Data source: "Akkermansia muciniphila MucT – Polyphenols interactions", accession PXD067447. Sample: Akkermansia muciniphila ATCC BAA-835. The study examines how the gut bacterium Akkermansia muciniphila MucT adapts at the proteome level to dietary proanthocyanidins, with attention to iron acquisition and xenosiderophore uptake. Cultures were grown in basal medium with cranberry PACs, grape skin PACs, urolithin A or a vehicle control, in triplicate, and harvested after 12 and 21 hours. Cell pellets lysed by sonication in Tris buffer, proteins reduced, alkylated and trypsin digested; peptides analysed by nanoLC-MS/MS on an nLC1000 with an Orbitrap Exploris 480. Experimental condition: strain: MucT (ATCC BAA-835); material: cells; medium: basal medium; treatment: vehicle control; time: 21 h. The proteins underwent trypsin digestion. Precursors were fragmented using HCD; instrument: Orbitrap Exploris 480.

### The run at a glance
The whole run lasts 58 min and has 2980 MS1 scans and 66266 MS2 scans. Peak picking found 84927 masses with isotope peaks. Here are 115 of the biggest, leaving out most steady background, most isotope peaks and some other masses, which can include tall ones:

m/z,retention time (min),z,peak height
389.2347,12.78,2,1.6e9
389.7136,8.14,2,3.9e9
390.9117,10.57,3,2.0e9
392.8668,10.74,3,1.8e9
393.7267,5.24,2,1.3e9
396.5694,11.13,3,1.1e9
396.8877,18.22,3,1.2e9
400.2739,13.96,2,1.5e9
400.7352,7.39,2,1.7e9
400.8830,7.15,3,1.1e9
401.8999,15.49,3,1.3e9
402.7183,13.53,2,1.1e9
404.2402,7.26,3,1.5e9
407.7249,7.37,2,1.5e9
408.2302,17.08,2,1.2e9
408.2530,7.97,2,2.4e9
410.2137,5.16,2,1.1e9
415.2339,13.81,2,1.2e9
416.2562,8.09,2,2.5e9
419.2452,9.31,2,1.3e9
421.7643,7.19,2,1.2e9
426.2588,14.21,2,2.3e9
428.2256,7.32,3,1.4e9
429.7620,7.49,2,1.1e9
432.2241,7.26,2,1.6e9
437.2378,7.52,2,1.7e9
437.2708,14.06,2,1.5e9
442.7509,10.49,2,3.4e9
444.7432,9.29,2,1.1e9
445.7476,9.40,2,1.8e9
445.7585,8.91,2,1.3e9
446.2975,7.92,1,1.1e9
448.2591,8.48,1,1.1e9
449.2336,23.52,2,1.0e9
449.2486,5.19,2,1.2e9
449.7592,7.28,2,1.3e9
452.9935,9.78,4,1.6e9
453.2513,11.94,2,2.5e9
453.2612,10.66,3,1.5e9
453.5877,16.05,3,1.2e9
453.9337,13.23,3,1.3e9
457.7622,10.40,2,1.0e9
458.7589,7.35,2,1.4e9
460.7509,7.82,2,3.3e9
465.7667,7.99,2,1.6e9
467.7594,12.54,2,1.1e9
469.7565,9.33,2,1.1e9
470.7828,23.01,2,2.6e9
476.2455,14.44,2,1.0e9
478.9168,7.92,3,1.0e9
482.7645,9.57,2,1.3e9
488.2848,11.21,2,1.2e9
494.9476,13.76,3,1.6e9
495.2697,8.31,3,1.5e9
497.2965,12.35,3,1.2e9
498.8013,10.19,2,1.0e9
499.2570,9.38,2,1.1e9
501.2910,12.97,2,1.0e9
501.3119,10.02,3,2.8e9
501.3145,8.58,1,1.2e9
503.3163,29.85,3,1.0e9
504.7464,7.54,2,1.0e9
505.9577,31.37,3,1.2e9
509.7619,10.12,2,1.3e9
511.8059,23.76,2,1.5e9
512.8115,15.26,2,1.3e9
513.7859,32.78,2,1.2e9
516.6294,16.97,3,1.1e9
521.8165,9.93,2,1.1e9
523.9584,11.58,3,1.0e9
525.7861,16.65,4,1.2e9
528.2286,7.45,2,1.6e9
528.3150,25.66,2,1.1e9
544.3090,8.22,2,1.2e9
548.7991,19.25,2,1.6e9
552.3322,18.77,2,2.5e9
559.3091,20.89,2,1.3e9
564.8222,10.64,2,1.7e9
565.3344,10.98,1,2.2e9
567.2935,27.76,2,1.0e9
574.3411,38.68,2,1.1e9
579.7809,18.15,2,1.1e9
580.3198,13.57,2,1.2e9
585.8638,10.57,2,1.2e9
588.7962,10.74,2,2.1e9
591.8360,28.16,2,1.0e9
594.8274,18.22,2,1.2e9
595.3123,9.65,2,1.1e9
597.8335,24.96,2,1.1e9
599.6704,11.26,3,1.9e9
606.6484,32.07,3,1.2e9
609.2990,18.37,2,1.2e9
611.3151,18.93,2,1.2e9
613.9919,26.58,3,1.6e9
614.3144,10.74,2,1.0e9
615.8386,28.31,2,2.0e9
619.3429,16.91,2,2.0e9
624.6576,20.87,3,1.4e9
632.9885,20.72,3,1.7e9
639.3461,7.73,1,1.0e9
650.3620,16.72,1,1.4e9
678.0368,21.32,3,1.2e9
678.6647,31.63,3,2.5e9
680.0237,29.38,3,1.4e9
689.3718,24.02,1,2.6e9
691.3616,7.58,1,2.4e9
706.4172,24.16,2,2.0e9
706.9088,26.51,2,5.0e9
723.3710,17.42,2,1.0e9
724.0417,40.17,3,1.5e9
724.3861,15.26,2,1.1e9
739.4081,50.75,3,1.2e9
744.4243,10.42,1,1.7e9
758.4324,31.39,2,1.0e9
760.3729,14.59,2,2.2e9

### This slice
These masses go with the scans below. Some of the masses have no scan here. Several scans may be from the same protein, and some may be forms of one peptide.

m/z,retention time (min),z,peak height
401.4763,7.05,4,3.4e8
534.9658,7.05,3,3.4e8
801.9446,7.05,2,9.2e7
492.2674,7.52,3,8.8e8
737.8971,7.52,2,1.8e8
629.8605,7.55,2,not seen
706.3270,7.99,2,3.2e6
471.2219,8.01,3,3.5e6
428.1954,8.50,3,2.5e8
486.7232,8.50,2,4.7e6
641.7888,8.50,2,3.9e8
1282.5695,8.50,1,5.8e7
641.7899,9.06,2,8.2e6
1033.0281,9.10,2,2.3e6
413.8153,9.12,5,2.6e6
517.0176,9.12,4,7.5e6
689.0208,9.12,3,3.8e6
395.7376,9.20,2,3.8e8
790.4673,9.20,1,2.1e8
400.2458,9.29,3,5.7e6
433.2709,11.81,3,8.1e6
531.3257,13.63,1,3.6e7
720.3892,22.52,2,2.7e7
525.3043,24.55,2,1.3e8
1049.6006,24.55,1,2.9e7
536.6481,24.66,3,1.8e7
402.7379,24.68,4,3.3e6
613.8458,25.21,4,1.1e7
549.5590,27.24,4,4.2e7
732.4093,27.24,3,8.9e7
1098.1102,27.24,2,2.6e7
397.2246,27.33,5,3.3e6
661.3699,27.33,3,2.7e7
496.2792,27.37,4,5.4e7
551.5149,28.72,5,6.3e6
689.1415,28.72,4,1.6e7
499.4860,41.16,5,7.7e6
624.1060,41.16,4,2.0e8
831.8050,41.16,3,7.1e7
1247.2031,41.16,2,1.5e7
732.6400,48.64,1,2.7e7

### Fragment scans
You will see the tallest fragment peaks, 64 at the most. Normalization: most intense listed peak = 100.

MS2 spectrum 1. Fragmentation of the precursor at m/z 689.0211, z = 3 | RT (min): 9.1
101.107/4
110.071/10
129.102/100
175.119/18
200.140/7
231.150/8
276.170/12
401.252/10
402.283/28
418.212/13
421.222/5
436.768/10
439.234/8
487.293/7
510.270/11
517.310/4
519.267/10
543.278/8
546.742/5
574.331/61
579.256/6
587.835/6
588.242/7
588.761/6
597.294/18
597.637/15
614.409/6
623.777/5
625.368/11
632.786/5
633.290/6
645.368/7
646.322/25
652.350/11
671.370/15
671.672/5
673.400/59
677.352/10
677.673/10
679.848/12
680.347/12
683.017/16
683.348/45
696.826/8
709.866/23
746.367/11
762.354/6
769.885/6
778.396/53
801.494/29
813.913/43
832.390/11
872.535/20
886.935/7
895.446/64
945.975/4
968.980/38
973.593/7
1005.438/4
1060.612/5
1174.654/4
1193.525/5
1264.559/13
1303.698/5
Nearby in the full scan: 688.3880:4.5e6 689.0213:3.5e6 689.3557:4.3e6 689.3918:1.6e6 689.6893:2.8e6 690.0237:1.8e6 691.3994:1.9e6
Matched peaks:
  175.119 y1
  402.283 y3
  517.310 y4
  574.331 y5
  673.400 y6
  801.494 y7
  401.252 y7++
  872.535 y8
  436.768 y8++
  487.293 y9++
  1060.612 y10
  1174.654 y11
  587.835 y11++
  1303.698 y12
  652.350 y12++
  709.866 y13++
  778.396 y14++
  813.913 y15++
  895.446 y16++
  968.980 y17++
  646.322 y17+++
  276.170 b2
  439.234 b3
  510.270 b4
  762.354 b6
  1005.438 b8
  546.742 b9++
  1193.525 b10
  1264.559 b11
  632.786 b11++
  696.826 b12++
  746.367 b13++
  832.390 b15++
  945.975 b17++
  769.885 y14-NH3++
  886.935 y16-NH3++
  421.222 b3-H2O
  623.777 b11-H2O++
  101.107 a1
  683.017 p-H2O+++
  683.348 p-NH3+++
  200.140 internal AK
  110.071 H immonium
  633.290 b11++ isotope
Likeliest peptide: KFYAHDENSTAKVGDKVR 99%

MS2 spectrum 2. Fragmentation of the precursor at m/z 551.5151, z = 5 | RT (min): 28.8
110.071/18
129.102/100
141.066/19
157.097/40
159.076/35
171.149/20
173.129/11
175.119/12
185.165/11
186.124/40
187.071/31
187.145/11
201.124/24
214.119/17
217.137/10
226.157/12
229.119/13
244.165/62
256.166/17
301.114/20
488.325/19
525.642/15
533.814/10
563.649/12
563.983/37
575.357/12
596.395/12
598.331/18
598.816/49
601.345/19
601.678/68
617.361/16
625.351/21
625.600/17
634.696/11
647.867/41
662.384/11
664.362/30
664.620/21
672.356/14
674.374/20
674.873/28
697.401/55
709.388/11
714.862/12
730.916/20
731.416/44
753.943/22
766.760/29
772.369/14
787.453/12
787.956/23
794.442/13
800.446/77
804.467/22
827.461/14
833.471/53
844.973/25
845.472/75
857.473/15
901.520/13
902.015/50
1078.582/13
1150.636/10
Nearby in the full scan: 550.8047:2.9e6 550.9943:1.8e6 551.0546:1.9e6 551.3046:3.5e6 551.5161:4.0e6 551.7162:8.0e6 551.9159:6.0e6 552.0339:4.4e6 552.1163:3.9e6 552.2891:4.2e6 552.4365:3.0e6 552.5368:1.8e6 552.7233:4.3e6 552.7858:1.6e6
Matched peaks:
  244.165 y2
  533.814 y9++
  598.331 y10++
  647.867 y11++
  697.401 y12++
  753.943 y13++
  804.467 y14++
  766.760 y20+++
  800.446 y21+++
  833.471 y22+++
  157.097 b2
  256.166 b3
  674.374 b19+++
  226.157 y2-H2O
  787.453 y7-NH3
  129.102 a2
  110.071 H immonium
Likeliest peptide: VGVVTSTKMDKTIVVEYVARVPHPK 99%

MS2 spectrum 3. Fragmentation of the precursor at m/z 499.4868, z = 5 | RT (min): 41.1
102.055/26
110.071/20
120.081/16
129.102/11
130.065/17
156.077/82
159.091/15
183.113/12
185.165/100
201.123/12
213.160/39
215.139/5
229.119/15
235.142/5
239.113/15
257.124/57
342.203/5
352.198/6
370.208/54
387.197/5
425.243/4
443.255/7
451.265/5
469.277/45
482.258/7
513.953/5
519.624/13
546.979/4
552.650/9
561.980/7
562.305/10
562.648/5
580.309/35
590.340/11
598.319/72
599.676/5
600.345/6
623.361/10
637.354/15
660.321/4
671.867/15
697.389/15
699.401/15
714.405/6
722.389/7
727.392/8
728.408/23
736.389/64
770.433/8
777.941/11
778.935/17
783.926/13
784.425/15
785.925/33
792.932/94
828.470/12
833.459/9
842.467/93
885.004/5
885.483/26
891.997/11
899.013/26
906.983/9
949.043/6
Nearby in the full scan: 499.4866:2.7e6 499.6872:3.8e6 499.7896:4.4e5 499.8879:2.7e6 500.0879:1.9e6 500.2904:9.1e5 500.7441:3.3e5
Matched peaks:
  156.077 y1
  257.124 y2
  370.208 y3
  469.277 y4
  235.142 y4++
  598.319 y5
  697.389 y6
  562.305 y14+++
  213.160 b2
  342.203 b3
  443.255 b4
  777.941 b13++
  842.467 b14++
  561.980 b14+++
  899.013 b15++
  599.676 b15+++
  239.113 y2-H2O
  352.198 y3-H2O
  451.265 y4-H2O
  580.309 y5-H2O
  425.243 b4-H2O
  833.459 b14-H2O++
  185.165 a2
  183.113 internal LS-H2O
  201.123 internal LS
  215.139 internal LT
  229.119 internal VE
  387.197 internal ETR
  102.055 E immonium
  110.071 H immonium
  159.091 W immonium
Likeliest peptide: IVETRPLSKLKCWELVEVLTH 99%

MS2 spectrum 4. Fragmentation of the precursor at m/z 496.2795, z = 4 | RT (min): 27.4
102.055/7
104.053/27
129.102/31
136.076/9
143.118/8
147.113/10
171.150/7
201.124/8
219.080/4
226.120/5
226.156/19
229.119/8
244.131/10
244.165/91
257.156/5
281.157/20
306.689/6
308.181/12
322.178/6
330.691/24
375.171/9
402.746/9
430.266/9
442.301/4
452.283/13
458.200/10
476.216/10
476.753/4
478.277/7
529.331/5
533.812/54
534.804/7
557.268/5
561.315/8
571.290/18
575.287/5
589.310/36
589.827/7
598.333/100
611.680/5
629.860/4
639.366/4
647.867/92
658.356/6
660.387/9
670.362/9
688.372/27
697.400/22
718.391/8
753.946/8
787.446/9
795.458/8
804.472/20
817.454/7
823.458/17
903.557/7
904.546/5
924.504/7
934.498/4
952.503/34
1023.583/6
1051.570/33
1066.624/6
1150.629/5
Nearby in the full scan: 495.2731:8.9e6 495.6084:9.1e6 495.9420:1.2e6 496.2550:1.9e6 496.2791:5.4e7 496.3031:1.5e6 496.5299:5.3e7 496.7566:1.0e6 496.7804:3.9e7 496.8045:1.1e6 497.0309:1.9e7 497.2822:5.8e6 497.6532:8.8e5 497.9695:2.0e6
Compared with scan 2, this peptide measures about 771.45 Da lighter. The peaks in common include scan 2's y2, y9++, y10++, y11++, y12++ and y13++.
Matched peaks:
  147.113 y1
  244.165 y2
  478.277 y4
  804.472 y7
  402.746 y7++
  903.557 y8
  452.283 y8++
  1066.624 y9
  533.812 y9++
  598.333 y10++
  647.867 y11++
  697.400 y12++
  753.946 y13++
  375.171 b3
  476.216 b4
  589.310 b5
  688.372 b6
  787.446 b7
  129.102 y1-H2O
  226.156 y2-H2O
  589.827 y10-NH3++
  795.458 y14-H2O++
  458.200 b4-H2O
  571.290 b5-H2O
  670.362 b6-H2O
  219.080 a2
  201.124 internal VE-CO
  229.119 internal VE
  244.131 internal DK
  442.301 internal KTIV
  102.055 E immonium
  104.053 M immonium
  136.076 Y immonium
Likeliest peptide: MDKTIVVEYVARVPHPK 99%

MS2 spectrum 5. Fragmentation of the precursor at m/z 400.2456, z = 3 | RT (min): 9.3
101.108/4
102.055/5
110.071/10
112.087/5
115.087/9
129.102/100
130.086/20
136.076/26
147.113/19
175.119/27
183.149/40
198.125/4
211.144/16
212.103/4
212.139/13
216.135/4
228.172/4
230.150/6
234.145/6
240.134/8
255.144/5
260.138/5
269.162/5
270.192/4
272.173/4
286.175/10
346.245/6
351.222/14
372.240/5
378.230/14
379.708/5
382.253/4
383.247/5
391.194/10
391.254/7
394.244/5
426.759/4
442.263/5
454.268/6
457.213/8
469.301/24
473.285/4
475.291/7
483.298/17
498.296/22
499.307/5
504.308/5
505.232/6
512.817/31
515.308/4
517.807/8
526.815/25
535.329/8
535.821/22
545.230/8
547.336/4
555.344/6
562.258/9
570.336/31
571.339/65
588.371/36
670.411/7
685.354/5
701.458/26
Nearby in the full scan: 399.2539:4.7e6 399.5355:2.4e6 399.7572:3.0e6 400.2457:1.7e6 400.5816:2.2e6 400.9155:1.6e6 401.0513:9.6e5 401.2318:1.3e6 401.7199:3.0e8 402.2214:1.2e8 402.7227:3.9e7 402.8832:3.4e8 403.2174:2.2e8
Matched peaks:
  147.113 y1
  234.145 y2
  351.222 y6++
  270.192 b2
  378.230 b6++
  426.759 b7++
  483.298 b8++
  526.815 b9++
  129.102 y1-H2O
  130.086 y1-NH3
  216.135 y2-H2O
  517.807 b9-H2O++
  394.244 p-H2O+++
  101.108 K immonium
  102.055 E immonium
  112.087 R-NH3 immonium
Likeliest peptide: RIVETRPLSK 99%

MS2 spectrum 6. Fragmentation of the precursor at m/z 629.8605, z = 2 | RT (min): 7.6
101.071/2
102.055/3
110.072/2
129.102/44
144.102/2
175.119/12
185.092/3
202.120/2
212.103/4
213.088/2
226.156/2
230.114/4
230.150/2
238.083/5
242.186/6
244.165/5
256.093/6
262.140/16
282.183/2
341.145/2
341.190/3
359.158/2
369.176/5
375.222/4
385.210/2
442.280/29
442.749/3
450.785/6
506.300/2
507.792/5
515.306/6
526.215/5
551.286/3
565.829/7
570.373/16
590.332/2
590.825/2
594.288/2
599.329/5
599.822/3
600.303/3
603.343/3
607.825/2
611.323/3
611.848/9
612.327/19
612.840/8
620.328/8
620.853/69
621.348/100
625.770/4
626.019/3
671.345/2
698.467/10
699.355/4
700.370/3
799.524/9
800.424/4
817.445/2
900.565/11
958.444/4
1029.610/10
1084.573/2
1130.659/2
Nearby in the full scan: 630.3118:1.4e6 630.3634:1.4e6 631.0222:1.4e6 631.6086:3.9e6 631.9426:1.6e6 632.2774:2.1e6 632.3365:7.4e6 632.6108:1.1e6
Matched peaks:
  175.119 y1
  442.280 y4
  570.373 y5
  698.467 y6
  799.524 y7
  900.565 y8
  450.785 y8++
  1029.610 y9
  515.306 y9++
  1130.659 y10
  565.829 y10++
  230.114 b2
  359.158 b3
  817.445 b7
  506.300 y9-H2O++
  212.103 b2-H2O
  213.088 b2-NH3
  341.145 b3-H2O
  671.345 b6-H2O
  800.424 b7-NH3
  101.071 a1
  202.120 a2
  620.853 p-H2O++
  621.348 p-NH3++
  226.156 internal KP
  230.150 internal TK
  102.055 E immonium
Likeliest peptide: QTETTKKPGLR 99%

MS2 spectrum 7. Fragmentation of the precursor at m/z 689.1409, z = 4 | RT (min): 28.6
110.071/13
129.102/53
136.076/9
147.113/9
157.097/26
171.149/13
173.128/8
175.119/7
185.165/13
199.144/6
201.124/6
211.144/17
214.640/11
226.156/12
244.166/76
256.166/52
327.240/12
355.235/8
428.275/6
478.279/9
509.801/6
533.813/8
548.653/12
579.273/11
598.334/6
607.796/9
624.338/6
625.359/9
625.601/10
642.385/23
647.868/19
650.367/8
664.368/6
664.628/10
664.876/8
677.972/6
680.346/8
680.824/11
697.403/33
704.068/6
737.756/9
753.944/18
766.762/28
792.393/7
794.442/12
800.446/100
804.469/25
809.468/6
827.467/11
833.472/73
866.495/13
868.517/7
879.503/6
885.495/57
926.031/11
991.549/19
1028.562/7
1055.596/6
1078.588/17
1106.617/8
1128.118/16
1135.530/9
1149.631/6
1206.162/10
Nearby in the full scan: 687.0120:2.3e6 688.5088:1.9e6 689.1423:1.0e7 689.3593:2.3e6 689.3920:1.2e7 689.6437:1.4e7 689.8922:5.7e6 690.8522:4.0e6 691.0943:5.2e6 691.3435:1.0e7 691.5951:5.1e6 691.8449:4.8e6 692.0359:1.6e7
The same neutral mass as scan 2, in a different charge state and at about the same time. Recurring here: scan 2's y9++, y10++, y11++, y12++, y13++, y20+++, y21+++ and y22+++.
Matched peaks:
  147.113 y1
  244.166 y2
  478.279 y4
  533.813 y9++
  598.334 y10++
  647.868 y11++
  697.403 y12++
  753.944 y13++
  868.517 y15++
  926.031 y16++
  991.549 y17++
  1055.596 y18++
  704.068 y18+++
  737.756 y19+++
  1149.631 y20++
  766.762 y20+++
  800.446 y21+++
  833.472 y22+++
  866.495 y23+++
  885.495 y24+++
  157.097 b2
  256.166 b3
  355.235 b4
  624.338 b12++
  226.156 y2-H2O
  129.102 a2
  327.240 a4
  171.149 internal VV-CO
  173.128 internal VT-CO
  199.144 internal VV
  201.124 internal VT
  110.071 H immonium
  136.076 Y immonium
Likeliest peptide: VGVVTSTKMDKTIVVEYVARVPHPK 99%

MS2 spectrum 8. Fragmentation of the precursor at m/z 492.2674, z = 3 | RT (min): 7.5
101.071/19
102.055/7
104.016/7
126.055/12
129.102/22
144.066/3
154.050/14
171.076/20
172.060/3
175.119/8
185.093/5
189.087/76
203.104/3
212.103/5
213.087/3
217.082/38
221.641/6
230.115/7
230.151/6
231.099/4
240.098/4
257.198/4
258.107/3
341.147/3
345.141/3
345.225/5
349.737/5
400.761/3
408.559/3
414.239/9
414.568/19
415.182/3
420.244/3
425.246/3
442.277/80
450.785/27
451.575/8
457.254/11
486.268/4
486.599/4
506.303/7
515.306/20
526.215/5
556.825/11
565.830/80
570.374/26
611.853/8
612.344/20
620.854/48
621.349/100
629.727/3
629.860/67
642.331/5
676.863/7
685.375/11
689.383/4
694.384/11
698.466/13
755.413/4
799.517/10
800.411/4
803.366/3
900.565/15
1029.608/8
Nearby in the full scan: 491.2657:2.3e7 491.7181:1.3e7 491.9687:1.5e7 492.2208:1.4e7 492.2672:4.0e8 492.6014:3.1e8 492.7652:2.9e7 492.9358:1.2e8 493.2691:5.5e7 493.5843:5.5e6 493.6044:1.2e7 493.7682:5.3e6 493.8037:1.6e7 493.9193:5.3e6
Compared with scan 6, the neutral mass is about 216.07 Da heavier. Shared peaks include that scan's y5, y6, y7, y8, y8++, y9, y9++ and y10++.
Matched peaks:
  175.119 y1
  345.225 y3
  442.277 y4
  221.641 y4++
  570.374 y5
  698.466 y6
  349.737 y6++
  799.517 y7
  900.565 y8
  450.785 y8++
  1029.608 y9
  515.306 y9++
  565.830 y10++
  629.860 y11++
  420.244 y11+++
  694.384 y12++
  217.082 b2
  345.141 b3
  506.303 y9-H2O++
  556.825 y10-H2O++
  620.854 y11-H2O++
  621.349 y11-NH3++
  685.375 y12-H2O++
  642.331 b12-NH3++
  189.087 a2
  486.268 p-H2O+++
  185.093 internal TT-H2O
  203.104 internal TT
  212.103 internal QT-H2O
  213.087 internal TE-H2O
  230.115 internal QT
  230.151 internal TK
  231.099 internal TE
  240.098 internal EQ-H2O
  257.198 internal KK
  258.107 internal EQ
  101.071 Q immonium
  102.055 E immonium
  486.599 p-H2O+++ isotope
Likeliest peptide: SEQTETTKKPGLR 99%

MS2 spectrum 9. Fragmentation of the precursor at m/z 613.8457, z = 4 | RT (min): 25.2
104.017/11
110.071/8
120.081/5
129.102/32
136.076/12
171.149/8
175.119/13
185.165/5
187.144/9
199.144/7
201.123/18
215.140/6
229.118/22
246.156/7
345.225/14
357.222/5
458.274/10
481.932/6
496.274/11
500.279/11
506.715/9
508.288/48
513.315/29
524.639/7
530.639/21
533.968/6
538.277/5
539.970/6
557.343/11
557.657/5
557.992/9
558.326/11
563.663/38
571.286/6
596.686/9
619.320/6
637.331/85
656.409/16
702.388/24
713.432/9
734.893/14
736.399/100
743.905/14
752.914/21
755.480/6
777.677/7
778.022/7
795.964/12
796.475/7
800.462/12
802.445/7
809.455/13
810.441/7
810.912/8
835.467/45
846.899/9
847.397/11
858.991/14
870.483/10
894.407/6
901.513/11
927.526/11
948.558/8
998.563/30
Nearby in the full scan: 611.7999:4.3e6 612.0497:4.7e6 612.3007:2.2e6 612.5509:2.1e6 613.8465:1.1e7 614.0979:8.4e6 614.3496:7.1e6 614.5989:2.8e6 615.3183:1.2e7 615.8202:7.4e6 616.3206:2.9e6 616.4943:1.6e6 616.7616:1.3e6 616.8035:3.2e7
Matched peaks:
  175.119 y1
  246.156 y2
  345.225 y3
  508.288 y4
  637.331 y5
  736.399 y6
  835.467 y7
  948.558 y8
  357.222 b3
  513.315 b5
  713.432 b7
  800.462 b8
  901.513 b9
  702.388 b13++
  752.914 b14++
  809.455 b15++
  539.970 b15+++
  858.991 b16++
  619.320 y5-H2O
  743.905 b14-H2O++
  171.149 internal VV-CO
  187.144 internal TI-CO
  199.144 internal VV
  201.123 internal VT
  215.140 internal TI
  229.118 internal VE
  136.076 Y immonium
Likeliest peptide: TRVGVVTSTKMDKTIVVEYVAR 99%

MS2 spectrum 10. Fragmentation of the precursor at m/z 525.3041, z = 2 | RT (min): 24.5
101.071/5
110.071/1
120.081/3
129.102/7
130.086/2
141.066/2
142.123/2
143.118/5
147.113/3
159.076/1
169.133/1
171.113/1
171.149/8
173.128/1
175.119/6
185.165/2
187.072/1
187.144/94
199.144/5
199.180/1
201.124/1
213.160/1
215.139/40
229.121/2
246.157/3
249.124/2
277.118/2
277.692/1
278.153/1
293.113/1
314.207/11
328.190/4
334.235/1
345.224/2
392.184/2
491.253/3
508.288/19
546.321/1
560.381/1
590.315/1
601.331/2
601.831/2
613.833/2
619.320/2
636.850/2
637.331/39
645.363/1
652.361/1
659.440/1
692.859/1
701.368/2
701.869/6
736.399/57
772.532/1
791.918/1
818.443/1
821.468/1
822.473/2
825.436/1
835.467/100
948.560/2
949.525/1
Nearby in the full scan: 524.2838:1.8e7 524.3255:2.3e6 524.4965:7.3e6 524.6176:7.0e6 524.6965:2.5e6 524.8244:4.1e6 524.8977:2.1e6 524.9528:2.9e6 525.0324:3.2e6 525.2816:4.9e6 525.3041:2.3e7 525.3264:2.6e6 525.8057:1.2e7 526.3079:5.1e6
Relative to scan 9, the neutral mass is about 1402.76 Da lighter. The peaks in common include scan 9's y1, y2, y3, y4, y5, y6, y7 and y8.
Matched peaks:
  175.119 y1
  246.157 y2
  345.224 y3
  508.288 y4
  637.331 y5
  736.399 y6
  835.467 y7
  948.560 y8
  215.139 b2
  314.207 b3
  619.320 y5-H2O
  818.443 y7-NH3
  187.144 a2
  143.118 internal VA-CO
  171.113 internal VA
  171.149 internal VV-CO
  185.165 internal IV-CO
  199.144 internal VV
  213.160 internal IV
  293.113 internal EY
  392.184 internal VEY
  491.253 internal VVEY
Likeliest peptide: TIVVEYVAR 99%

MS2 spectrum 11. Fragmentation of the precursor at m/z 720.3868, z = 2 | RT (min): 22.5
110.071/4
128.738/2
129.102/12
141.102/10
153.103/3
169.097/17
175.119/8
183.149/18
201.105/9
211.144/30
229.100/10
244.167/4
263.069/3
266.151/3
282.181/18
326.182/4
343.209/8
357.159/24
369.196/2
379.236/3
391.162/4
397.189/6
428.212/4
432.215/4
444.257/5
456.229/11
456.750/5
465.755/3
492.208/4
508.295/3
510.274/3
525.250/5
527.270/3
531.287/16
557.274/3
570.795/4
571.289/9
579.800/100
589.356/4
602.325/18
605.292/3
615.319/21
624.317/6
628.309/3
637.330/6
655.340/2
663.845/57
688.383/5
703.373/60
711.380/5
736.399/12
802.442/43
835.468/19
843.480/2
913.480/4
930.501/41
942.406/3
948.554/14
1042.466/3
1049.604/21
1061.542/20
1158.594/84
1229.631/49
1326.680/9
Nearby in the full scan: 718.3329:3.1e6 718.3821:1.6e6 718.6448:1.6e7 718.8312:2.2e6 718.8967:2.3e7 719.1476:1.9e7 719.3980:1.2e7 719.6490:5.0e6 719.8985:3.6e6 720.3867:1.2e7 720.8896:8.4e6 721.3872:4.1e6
Relative to scan 10, the neutral mass is about 390.17 Da heavier. The peaks in common include that scan's y1, y4, y5, y6, y7 and y8. Moved by the same mass: scan 10's b2 to 605.292 (b5 here).
Matched peaks:
  175.119 y1
  508.295 y4
  637.330 y5
  736.399 y6
  835.468 y7
  948.554 y8
  1049.604 y9
  589.356 y10++
  263.069 b2
  391.162 b3
  492.208 b4
  605.292 b5
  428.212 b4-CH4SO
  624.317 b11-H2O++
  688.383 p-CH4SO++
  711.380 p-H2O++
Likeliest peptide: M[Oxidation]DKTIVVEYVAR 90%

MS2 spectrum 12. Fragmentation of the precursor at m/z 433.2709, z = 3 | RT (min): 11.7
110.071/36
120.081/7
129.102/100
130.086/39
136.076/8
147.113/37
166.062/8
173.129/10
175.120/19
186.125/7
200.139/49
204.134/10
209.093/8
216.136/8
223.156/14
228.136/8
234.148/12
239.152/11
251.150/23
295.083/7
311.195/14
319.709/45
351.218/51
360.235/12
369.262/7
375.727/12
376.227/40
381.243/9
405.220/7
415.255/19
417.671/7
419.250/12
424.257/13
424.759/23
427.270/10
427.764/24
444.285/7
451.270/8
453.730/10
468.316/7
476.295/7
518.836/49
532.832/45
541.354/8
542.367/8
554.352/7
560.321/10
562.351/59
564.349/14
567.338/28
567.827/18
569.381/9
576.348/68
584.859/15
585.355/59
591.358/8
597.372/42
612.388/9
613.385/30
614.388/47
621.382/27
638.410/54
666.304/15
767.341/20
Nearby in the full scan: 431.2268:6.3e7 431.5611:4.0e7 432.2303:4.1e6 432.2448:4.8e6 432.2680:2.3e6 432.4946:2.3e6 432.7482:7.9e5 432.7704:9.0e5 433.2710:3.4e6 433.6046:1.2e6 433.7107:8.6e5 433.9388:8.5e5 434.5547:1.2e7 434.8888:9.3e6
Compared with scan 5, the neutral mass is about 99.08 Da heavier. Recurring here: scan 5's y1, y2 and y6++. Moved by the same mass, divided by the ion's charge: scan 5's b2 to 369.262 (b3 here), b6++ to 427.764 (b7++ here), b7++ to 476.295 (b8++ here), b8++ to 532.832 (b9++ here), b9++ to 576.348 (b10++ here).
Matched peaks:
  147.113 y1
  234.148 y2
  444.285 y4
  351.218 y6++
  369.262 b3
  597.372 b5
  427.764 b7++
  476.295 b8++
  532.832 b9++
  576.348 b10++
  129.102 y1-H2O
  130.086 y1-NH3
  216.136 y2-H2O
  591.358 y10-NH3++
  239.152 b2-NH3
  419.250 b7-NH3++
  567.338 b10-H2O++
  569.381 a5
  427.270 p-H2O+++
Likeliest peptide: VRIVETRPLSK 99%

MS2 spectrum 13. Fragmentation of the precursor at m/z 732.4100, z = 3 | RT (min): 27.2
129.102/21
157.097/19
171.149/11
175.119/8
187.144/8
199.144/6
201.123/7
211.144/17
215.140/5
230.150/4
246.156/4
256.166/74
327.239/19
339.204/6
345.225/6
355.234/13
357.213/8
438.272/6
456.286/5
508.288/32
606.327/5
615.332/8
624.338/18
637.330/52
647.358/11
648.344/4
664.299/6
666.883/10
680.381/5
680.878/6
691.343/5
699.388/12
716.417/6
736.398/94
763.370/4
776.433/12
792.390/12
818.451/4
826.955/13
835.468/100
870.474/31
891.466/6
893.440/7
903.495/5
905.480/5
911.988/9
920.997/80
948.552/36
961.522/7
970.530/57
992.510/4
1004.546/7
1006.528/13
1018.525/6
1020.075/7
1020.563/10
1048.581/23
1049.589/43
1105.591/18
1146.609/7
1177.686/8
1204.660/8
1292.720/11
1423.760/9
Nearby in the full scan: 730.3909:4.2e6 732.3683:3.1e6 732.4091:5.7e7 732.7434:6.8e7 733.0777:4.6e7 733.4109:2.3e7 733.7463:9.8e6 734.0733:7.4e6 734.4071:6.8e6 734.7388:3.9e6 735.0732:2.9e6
Against scan 9, the neutral mass is about 257.15 Da lighter. The peaks in common include scan 9's y1, y2, y3, y4, y5, y6, y7 and y8. Shifted by that mass, divided by the ion's charge: scan 9's b5 to 256.166 (b3 here), b7 to 456.286 (b5 here), b14++ to 624.338 (b12++ here), b15++ to 680.878 (b13++ here).
Matched peaks:
  175.119 y1
  246.156 y2
  345.225 y3
  508.288 y4
  637.330 y5
  736.398 y6
  835.468 y7
  948.552 y8
  1049.589 y9
  1177.686 y10
  1292.720 y11
  1423.760 y12
  776.433 y13++
  826.955 y14++
  870.474 y15++
  920.997 y16++
  970.530 y17++
  647.358 y17+++
  680.381 y18+++
  1048.581 y19++
  699.388 y19+++
  157.097 b2
  256.166 b3
  355.234 b4
  456.286 b5
  903.495 b9
  1018.525 b10
  1146.609 b11
  624.338 b12++
  680.878 b13++
  911.988 y16-H2O++
  961.522 y17-H2O++
  438.272 b5-H2O
  615.332 b12-H2O++
  129.102 a2
  327.239 a4
  171.149 internal VV-CO
  187.144 internal TI-CO
  199.144 internal VV
  201.123 internal VT
  215.140 internal TI
  230.150 internal TK
  357.213 internal GVVT
Likeliest peptide: VGVVTSTKMDKTIVVEYVAR 99%

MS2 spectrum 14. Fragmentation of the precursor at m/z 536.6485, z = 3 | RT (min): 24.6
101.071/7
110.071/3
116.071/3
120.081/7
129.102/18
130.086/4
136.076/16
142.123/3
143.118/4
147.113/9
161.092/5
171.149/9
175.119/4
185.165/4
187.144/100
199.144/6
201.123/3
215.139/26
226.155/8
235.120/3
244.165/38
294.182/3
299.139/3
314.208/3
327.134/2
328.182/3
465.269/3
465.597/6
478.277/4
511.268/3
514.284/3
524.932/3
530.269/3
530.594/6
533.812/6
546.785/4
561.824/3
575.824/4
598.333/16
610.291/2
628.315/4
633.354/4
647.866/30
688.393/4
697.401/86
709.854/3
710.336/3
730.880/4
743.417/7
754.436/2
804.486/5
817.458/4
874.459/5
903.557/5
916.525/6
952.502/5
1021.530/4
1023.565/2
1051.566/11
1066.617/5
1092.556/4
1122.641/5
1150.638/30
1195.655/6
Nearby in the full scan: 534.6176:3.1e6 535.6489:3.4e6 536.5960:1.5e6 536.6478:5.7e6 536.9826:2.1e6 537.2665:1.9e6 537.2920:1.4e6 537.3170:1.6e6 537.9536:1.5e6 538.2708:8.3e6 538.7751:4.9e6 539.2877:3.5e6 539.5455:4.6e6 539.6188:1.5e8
Relative to scan 4, the neutral mass is about 374.17 Da lighter. Shared peaks include scan 4's y4, y7, y8, y9, y9++, y10++, y11++ and y12++. Moved by the same mass: that scan's b5 to 215.139 (b2 here), b6 to 314.208 (b3 here).
Matched peaks:
  147.113 y1
  244.165 y2
  478.277 y4
  804.486 y7
  903.557 y8
  1066.617 y9
  533.812 y9++
  1195.655 y10
  598.333 y10++
  647.866 y11++
  697.401 y12++
  465.269 y12+++
  215.139 b2
  314.208 b3
  129.102 y1-H2O
  130.086 y1-NH3
  226.155 y2-H2O
  688.393 y12-H2O++
  187.144 a2
  171.149 internal VV-CO
  199.144 internal VV
  235.120 internal PH
  110.071 H immonium
  136.076 Y immonium
Likeliest peptide: TIVVEYVARVPHPK 99%
Probable second peptide in the scan: TSYYAFMSQRPQK/3 at m/z 536.26, with y6 743.417, y7 874.459, y8 1021.530, y9 1092.556

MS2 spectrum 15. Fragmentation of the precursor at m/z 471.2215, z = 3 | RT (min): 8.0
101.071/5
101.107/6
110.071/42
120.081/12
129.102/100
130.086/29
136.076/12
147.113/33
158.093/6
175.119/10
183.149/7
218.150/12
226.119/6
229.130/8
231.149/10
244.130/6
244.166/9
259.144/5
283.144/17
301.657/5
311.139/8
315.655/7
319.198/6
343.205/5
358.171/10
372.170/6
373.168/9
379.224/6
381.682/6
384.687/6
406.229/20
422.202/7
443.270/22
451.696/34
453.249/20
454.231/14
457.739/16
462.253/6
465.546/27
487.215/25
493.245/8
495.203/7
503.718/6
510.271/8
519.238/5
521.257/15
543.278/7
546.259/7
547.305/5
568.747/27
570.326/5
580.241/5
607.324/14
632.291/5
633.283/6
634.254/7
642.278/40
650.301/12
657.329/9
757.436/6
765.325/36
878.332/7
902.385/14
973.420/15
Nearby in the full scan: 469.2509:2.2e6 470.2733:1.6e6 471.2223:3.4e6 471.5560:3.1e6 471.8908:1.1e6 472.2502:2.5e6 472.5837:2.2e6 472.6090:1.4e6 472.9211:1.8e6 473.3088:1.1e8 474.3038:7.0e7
Against scan 1, the neutral mass is about 653.40 Da lighter. The peaks in common include that scan's b4. Shifted by that mass, divided by the ion's charge: that scan's y11 to 521.257 (y5 here), y12 to 650.301 (y6 here), y14++ to 451.696 (y8++ here), y15++ to 487.215 (y9++ here), y16++ to 568.747 (y10++ here).
Matched peaks:
  147.113 y1
  218.150 y2
  319.198 y3
  406.229 y4
  521.257 y5
  650.301 y6
  765.325 y7
  902.385 y8
  451.696 y8++
  973.420 y9
  487.215 y9++
  568.747 y10++
  642.278 y11++
  510.271 b4
  381.682 b6++
  503.718 b8++
  129.102 y1-H2O
  130.086 y1-NH3
  632.291 y6-H2O
  259.144 b2-NH3
  493.245 b4-NH3
  315.655 b5-NH3++
  373.168 b6-NH3++
  495.203 b8-NH3++
  101.107 a1
  465.546 p-NH3+++
  283.144 internal FY-CO
  311.139 internal FY
  519.238 internal FYAH
  110.071 H immonium
  120.081 F immonium
  136.076 Y immonium
Likeliest peptide: KFYAHDEN[Deamidated]STAK 99%

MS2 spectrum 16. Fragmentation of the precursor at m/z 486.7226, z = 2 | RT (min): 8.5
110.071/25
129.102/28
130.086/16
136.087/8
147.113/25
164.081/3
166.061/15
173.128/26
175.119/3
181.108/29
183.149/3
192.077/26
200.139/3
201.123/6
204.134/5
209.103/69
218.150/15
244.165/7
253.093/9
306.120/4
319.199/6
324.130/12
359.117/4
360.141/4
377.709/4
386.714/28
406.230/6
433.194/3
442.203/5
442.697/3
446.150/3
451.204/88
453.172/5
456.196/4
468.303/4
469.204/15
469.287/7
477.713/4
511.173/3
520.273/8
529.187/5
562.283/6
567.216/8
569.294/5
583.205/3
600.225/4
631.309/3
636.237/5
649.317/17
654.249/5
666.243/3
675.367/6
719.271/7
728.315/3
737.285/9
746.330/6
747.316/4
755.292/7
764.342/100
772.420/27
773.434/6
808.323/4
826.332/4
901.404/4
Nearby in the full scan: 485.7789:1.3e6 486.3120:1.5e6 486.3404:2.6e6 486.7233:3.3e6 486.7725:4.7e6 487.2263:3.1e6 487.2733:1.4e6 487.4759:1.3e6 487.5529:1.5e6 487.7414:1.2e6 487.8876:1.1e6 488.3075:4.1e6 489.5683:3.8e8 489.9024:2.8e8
Relative to scan 15, the neutral mass is about 439.21 Da lighter. Recurring here: scan 15's y1, y2, y3 and y4.
Matched peaks:
  147.113 y1
  218.150 y2
  319.199 y3
  406.230 y4
  520.273 y5
  649.317 y6
  764.342 y7
  901.404 y8
  451.204 y8++
  209.103 b2
  324.130 b3
  453.172 b4
  567.216 b5
  654.249 b6
  755.292 b7
  826.332 b8
  129.102 y1-H2O
  130.086 y1-NH3
  200.139 y2-H2O
  201.123 y2-NH3
  631.309 y6-H2O
  746.330 y7-H2O
  747.316 y7-NH3
  442.203 y8-H2O++
  306.120 b3-H2O
  636.237 b6-H2O
  737.285 b7-H2O
  808.323 b8-H2O
  181.108 a2
  477.713 p-H2O++
  253.093 internal HD
  359.117 internal DEN
  446.150 internal DENS
  110.071 H immonium
Likeliest peptide: AHDENSTAK 99%

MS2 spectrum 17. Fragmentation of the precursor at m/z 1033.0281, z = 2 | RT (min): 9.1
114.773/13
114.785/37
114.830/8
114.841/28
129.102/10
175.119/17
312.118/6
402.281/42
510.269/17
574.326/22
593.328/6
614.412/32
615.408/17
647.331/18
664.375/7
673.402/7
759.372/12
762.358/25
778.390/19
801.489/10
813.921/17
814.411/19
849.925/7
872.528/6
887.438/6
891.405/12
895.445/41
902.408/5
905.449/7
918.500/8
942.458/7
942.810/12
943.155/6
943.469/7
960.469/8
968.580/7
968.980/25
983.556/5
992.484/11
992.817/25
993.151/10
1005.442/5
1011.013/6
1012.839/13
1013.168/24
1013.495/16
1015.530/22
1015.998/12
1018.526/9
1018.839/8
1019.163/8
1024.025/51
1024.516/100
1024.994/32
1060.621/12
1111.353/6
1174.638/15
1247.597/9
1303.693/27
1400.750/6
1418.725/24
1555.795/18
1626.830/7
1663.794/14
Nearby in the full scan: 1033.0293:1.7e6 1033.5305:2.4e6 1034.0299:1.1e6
The same neutral mass as scan 1, at another charge and at about the same time. The peaks in common include scan 1's y8, y10, y11, y12, y14++, y15++, y16++ and y17++.
Matched peaks:
  175.119 y1
  402.281 y3
  574.326 y5
  673.402 y6
  801.489 y7
  872.528 y8
  1060.621 y10
  1174.638 y11
  1303.693 y12
  1418.725 y13
  1555.795 y14
  778.390 y14++
  1626.830 y15
  813.921 y15++
  895.445 y16++
  968.980 y17++
  510.269 b4
  647.331 b5
  762.358 b6
  891.405 b7
  1005.442 b8
  1663.794 b15
  960.469 y17-NH3++
  887.438 b16-H2O++
  1024.025 p-H2O++
  1024.516 p-NH3++
Likeliest peptide: KFYAHDENSTAKVGDKVR 99%

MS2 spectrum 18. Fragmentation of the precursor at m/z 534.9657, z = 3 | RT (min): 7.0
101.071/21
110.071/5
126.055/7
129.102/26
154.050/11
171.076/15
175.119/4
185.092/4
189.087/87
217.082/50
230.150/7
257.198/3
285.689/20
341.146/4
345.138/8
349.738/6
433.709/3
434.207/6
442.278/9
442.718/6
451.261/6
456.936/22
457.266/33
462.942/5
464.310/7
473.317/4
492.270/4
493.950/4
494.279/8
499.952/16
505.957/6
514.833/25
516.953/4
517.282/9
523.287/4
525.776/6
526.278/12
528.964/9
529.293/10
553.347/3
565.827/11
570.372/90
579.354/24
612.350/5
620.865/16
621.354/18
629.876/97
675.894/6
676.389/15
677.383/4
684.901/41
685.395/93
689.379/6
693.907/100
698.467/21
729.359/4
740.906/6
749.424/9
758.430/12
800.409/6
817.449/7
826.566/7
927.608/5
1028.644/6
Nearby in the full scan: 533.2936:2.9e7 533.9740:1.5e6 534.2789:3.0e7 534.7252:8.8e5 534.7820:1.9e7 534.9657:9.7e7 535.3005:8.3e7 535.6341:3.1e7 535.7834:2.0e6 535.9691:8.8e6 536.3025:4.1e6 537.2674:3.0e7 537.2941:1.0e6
Against scan 8, the neutral mass is about 128.09 Da heavier. Recurring here: that scan's b2 and b3. Moved by the same mass, divided by the ion's charge: that scan's y3 to 473.317 (y4 here), y4 to 570.372 (y5 here), y4++ to 285.689 (y5++ here), y5 to 698.467 (y6 here), y6 to 826.566 (y7 here).
Matched peaks:
  473.317 y4
  570.372 y5
  285.689 y5++
  698.467 y6
  349.738 y6++
  826.566 y7
  927.608 y8
  464.310 y8++
  514.833 y9++
  579.354 y10++
  629.876 y11++
  693.907 y12++
  462.942 y12+++
  758.430 y13++
  505.957 y13+++
  217.082 b2
  345.138 b3
  129.102 y1-H2O
  553.347 y5-NH3
  620.865 y11-H2O++
  684.901 y12-H2O++
  685.395 y12-NH3++
  749.424 y13-H2O++
  189.087 a2
  528.964 p-H2O+++
  529.293 p-NH3+++
  230.150 internal TK
  257.198 internal KK
  101.071 Q immonium
Likeliest peptide: SEQTETTKKPGLRK 99%

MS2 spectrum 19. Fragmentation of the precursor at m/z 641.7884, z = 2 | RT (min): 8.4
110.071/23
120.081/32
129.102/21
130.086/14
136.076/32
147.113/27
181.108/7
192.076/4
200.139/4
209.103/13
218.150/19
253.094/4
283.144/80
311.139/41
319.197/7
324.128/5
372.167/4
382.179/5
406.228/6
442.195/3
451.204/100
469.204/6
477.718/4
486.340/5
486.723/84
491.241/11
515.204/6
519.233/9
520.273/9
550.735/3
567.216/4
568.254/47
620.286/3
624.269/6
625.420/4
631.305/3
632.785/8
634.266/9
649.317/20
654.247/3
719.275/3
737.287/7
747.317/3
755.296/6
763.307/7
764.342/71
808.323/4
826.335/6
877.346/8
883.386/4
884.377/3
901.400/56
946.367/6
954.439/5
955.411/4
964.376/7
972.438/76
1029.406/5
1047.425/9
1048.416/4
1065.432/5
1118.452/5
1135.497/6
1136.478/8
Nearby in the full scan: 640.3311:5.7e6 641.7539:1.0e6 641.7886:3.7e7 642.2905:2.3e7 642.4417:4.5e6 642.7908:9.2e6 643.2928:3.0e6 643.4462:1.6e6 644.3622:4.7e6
Against scan 16, the neutral mass is about 310.13 Da heavier. The two peak together, so the shorter may have broken off the longer in the ion source. Recurring here: that scan's y2, y3, y4, y5, y6, y7, y8 and y8++. Moved by the same mass: scan 16's b2 to 519.233 (b4 here), b3 to 634.266 (b5 here), b4 to 763.307 (b6 here), b5 to 877.346 (b7 here), b6 to 964.376 (b8 here).
Matched peaks:
  147.113 y1
  218.150 y2
  319.197 y3
  406.228 y4
  520.273 y5
  649.317 y6
  764.342 y7
  901.400 y8
  451.204 y8++
  972.438 y9
  486.723 y9++
  1135.497 y10
  568.254 y10++
  311.139 b2
  382.179 b3
  519.233 b4
  634.266 b5
  763.307 b6
  877.346 b7
  964.376 b8
  1065.432 b9
  129.102 y1-H2O
  130.086 y1-NH3
  200.139 y2-H2O
  631.305 y6-H2O
  747.317 y7-NH3
  883.386 y8-H2O
  884.377 y8-NH3
  442.195 y8-H2O++
  955.411 y9-NH3
  477.718 y9-H2O++
  946.367 b8-H2O
  1047.425 b9-H2O
  1118.452 b10-H2O
  283.144 a2
  491.241 a4
  632.785 p-H2O++
  181.108 internal AH-CO
  209.103 internal AH
  253.094 internal HD
  324.128 internal AHD
  372.167 internal YAH
  110.071 H immonium
  120.081 F immonium
  136.076 Y immonium
Likeliest peptide: FYAHDENSTAK 99%

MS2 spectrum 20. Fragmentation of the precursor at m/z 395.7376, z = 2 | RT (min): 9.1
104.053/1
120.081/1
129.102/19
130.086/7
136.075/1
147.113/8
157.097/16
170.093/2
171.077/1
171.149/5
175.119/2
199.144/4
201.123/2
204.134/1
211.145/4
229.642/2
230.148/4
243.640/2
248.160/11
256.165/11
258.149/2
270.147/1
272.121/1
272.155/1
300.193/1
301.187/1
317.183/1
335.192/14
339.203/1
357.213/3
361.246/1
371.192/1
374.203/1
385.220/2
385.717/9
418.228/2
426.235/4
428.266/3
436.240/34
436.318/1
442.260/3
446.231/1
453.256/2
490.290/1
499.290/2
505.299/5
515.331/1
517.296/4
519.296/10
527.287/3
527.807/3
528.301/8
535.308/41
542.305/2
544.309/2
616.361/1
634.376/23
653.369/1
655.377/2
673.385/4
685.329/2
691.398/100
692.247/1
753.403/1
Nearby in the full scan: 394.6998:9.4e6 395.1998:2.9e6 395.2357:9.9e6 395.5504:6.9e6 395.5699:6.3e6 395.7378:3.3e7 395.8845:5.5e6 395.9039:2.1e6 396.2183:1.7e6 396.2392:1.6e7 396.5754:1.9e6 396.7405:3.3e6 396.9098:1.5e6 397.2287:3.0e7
Relative to scan 7, the neutral mass is about 1963.07 Da lighter. Recurring here: scan 7's b2, b3 and y1.
Matched peaks:
  147.113 y1
  248.160 y2
  335.192 y3
  436.240 y4
  535.308 y5
  634.376 y6
  691.398 y7
  157.097 b2
  256.165 b3
  130.086 y1-NH3
  230.148 y2-H2O
  317.183 y3-H2O
  418.228 y4-H2O
  517.296 y5-H2O
  616.361 y6-H2O
  673.385 y7-H2O
  129.102 a2
  171.149 internal VV-CO
  199.144 internal VV
  201.123 internal VT
  300.193 internal VVT
  357.213 internal GVVT
Likeliest peptide: VGVVTSTK 99%

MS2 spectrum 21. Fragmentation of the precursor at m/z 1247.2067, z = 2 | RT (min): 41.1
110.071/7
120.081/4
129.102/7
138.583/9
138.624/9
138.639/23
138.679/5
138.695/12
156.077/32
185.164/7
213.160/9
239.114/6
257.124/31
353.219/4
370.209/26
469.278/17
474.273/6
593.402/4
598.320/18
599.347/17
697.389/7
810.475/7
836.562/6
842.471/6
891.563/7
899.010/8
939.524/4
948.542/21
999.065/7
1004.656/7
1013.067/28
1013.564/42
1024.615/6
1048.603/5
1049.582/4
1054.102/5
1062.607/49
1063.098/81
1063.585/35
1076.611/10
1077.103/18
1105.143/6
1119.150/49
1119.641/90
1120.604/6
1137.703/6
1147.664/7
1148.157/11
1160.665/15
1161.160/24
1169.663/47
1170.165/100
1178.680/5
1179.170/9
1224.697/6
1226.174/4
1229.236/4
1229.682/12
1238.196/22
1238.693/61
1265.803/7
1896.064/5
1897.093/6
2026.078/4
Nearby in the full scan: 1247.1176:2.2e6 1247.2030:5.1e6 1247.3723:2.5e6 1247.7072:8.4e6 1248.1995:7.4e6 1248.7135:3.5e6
The same neutral mass as scan 3, at another charge and at about the same time. Shared peaks include that scan's b14++, b15++, y1, y2, y3, y4, y5 and y6.
Matched peaks:
  156.077 y1
  257.124 y2
  370.209 y3
  469.278 y4
  598.320 y5
  697.389 y6
  810.475 y7
  939.524 y8
  1076.611 y18++
  213.160 b2
  599.347 b5
  1024.615 b9
  1137.703 b10
  1265.803 b11
  842.471 b14++
  899.010 b15++
  1896.064 b16
  948.542 b16++
  1013.067 b17++
  1062.607 b18++
  1119.150 b19++
  1169.663 b20++
  239.114 y2-H2O
  1160.665 b20-H2O++
  1161.160 b20-NH3++
  185.164 a2
  1238.196 p-H2O++
  1238.693 p-NH3++
  110.071 H immonium
  1013.564 b17++ isotope
  1077.103 y18++ isotope
  1170.165 b20++ isotope
Likeliest peptide: IVETRPLSKLKCWELVEVLTH 99%

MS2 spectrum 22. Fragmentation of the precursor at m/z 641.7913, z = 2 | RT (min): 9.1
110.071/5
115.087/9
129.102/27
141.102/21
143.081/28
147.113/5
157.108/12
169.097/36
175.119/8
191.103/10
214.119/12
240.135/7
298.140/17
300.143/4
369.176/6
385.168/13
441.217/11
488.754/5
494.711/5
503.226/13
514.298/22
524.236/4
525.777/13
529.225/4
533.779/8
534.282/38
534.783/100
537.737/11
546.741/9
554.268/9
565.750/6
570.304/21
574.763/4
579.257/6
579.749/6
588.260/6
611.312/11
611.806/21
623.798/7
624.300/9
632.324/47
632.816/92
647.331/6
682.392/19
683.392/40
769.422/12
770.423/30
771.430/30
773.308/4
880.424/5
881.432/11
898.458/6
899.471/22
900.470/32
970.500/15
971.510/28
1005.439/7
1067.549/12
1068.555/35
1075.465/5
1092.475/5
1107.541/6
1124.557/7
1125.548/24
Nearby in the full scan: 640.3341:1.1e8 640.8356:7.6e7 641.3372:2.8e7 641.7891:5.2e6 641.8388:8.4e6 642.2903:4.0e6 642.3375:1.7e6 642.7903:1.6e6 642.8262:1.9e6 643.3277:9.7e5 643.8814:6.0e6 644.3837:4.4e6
Against scan 17, the neutral mass is about 782.47 Da lighter. Recurring here: that scan's b5 and b8. Moved by the same mass: scan 17's y14 to 773.308 (y7 here).
Matched peaks:
  191.103 y2
  773.308 y7
  647.331 b5
  1005.439 b8
  503.226 b8++
  1092.475 b9
  546.741 b9++
  494.711 b8-NH3++
  537.737 b9-H2O++
  588.260 b10-H2O++
  110.071 H immonium
Likeliest peptide: KFYAHDENSTA 55%

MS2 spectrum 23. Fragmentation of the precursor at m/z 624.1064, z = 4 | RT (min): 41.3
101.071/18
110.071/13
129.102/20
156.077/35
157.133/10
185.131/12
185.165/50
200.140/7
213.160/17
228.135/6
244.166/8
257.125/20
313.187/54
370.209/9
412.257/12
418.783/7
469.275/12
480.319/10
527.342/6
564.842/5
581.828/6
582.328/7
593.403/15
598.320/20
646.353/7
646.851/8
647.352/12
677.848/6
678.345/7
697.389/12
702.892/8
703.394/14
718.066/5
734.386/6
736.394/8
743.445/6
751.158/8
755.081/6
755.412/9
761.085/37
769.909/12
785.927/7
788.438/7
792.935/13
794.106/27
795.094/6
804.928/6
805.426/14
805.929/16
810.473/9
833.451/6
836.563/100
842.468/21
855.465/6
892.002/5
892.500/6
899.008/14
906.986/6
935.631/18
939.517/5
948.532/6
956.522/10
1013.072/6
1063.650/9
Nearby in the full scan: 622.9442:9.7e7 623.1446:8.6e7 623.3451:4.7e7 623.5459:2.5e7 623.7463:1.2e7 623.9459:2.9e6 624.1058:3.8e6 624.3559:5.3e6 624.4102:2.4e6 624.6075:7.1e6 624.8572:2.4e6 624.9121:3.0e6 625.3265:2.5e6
Same neutral mass as scan 3, in a different charge state and at about the same time. The peaks in common include that scan's b14++, b15++, y1, y2, y3, y4, y5 and y6.
Matched peaks:
  156.077 y1
  257.125 y2
  370.209 y3
  469.275 y4
  598.320 y5
  697.389 y6
  810.473 y7
  939.517 y8
  718.066 y18+++
  761.085 y19+++
  794.106 y20+++
  213.160 b2
  842.468 b14++
  899.008 b15++
  1013.072 b17++
  582.328 b5-NH3
  185.165 a2
  110.071 H immonium
Likeliest peptide: IVETRPLSKLKCWELVEVLTH 99%

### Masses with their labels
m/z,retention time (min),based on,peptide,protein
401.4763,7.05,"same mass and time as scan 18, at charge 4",SEQTETTKKPGLRK,rpsQ
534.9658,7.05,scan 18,SEQTETTKKPGLRK,rpsQ
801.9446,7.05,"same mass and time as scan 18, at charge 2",SEQTETTKKPGLRK,rpsQ
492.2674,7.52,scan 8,SEQTETTKKPGLR,rpsQ
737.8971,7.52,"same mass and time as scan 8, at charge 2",SEQTETTKKPGLR,rpsQ
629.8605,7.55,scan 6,QTETTKKPGLR,rpsQ
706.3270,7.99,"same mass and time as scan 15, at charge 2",KFYAHDEN[Deamidated]STAK,rpsQ
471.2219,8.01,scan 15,KFYAHDEN[Deamidated]STAK,rpsQ
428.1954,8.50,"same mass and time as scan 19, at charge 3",FYAHDENSTAK,rpsQ
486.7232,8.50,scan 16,AHDENSTAK,rpsQ
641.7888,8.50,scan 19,FYAHDENSTAK,rpsQ
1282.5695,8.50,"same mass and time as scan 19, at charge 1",FYAHDENSTAK,rpsQ
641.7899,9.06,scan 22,KFYAHDENSTA (uncertain),"rpsQ, if the peptide is right"
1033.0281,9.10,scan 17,KFYAHDENSTAKVGDKVR,rpsQ
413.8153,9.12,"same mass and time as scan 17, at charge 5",KFYAHDENSTAKVGDKVR,rpsQ
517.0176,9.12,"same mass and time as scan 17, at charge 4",KFYAHDENSTAKVGDKVR,rpsQ
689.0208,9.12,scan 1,KFYAHDENSTAKVGDKVR,rpsQ
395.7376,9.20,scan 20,VGVVTSTK,rpsQ
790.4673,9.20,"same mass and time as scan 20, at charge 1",VGVVTSTK,rpsQ
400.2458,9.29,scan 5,RIVETRPLSK,rpsQ
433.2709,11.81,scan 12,VRIVETRPLSK,rpsQ
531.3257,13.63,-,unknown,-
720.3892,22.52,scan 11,M[Oxidation]DKTIVVEYVAR,rpsQ
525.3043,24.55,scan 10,TIVVEYVAR,rpsQ
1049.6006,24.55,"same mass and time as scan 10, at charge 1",TIVVEYVAR,rpsQ
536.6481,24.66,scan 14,TIVVEYVARVPHPK,rpsQ
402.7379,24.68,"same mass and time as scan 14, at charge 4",TIVVEYVARVPHPK,rpsQ
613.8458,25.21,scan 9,TRVGVVTSTKMDKTIVVEYVAR,rpsQ
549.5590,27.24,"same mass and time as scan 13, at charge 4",VGVVTSTKMDKTIVVEYVAR,rpsQ
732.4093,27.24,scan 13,VGVVTSTKMDKTIVVEYVAR,rpsQ
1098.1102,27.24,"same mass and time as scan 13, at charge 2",VGVVTSTKMDKTIVVEYVAR,rpsQ
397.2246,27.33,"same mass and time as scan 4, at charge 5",MDKTIVVEYVARVPHPK,rpsQ
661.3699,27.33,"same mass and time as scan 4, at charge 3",MDKTIVVEYVARVPHPK,rpsQ
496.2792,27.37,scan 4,MDKTIVVEYVARVPHPK,rpsQ
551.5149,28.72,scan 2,VGVVTSTKMDKTIVVEYVARVPHPK,rpsQ
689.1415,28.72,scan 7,VGVVTSTKMDKTIVVEYVARVPHPK,rpsQ
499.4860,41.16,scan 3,IVETRPLSKLKCWELVEVLTH,rpsQ
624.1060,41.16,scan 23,IVETRPLSKLKCWELVEVLTH,rpsQ
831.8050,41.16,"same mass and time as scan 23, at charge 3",IVETRPLSKLKCWELVEVLTH,rpsQ
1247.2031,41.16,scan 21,IVETRPLSKLKCWELVEVLTH,rpsQ
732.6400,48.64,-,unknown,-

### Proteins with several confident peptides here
- Scans 1, 2, 3, 4, 5, 6, 7, 8, 9, 10, 11, 12, 13, 14, 15, 16, 17, 18, 19, 20, 21 and 23: 18 peptides of Small ribosomal subunit protein uS17 (rpsQ, B2UMT0). These scans cover residues 2-42 and 52-90 of its 90 residues. Scan 22 may belong here too.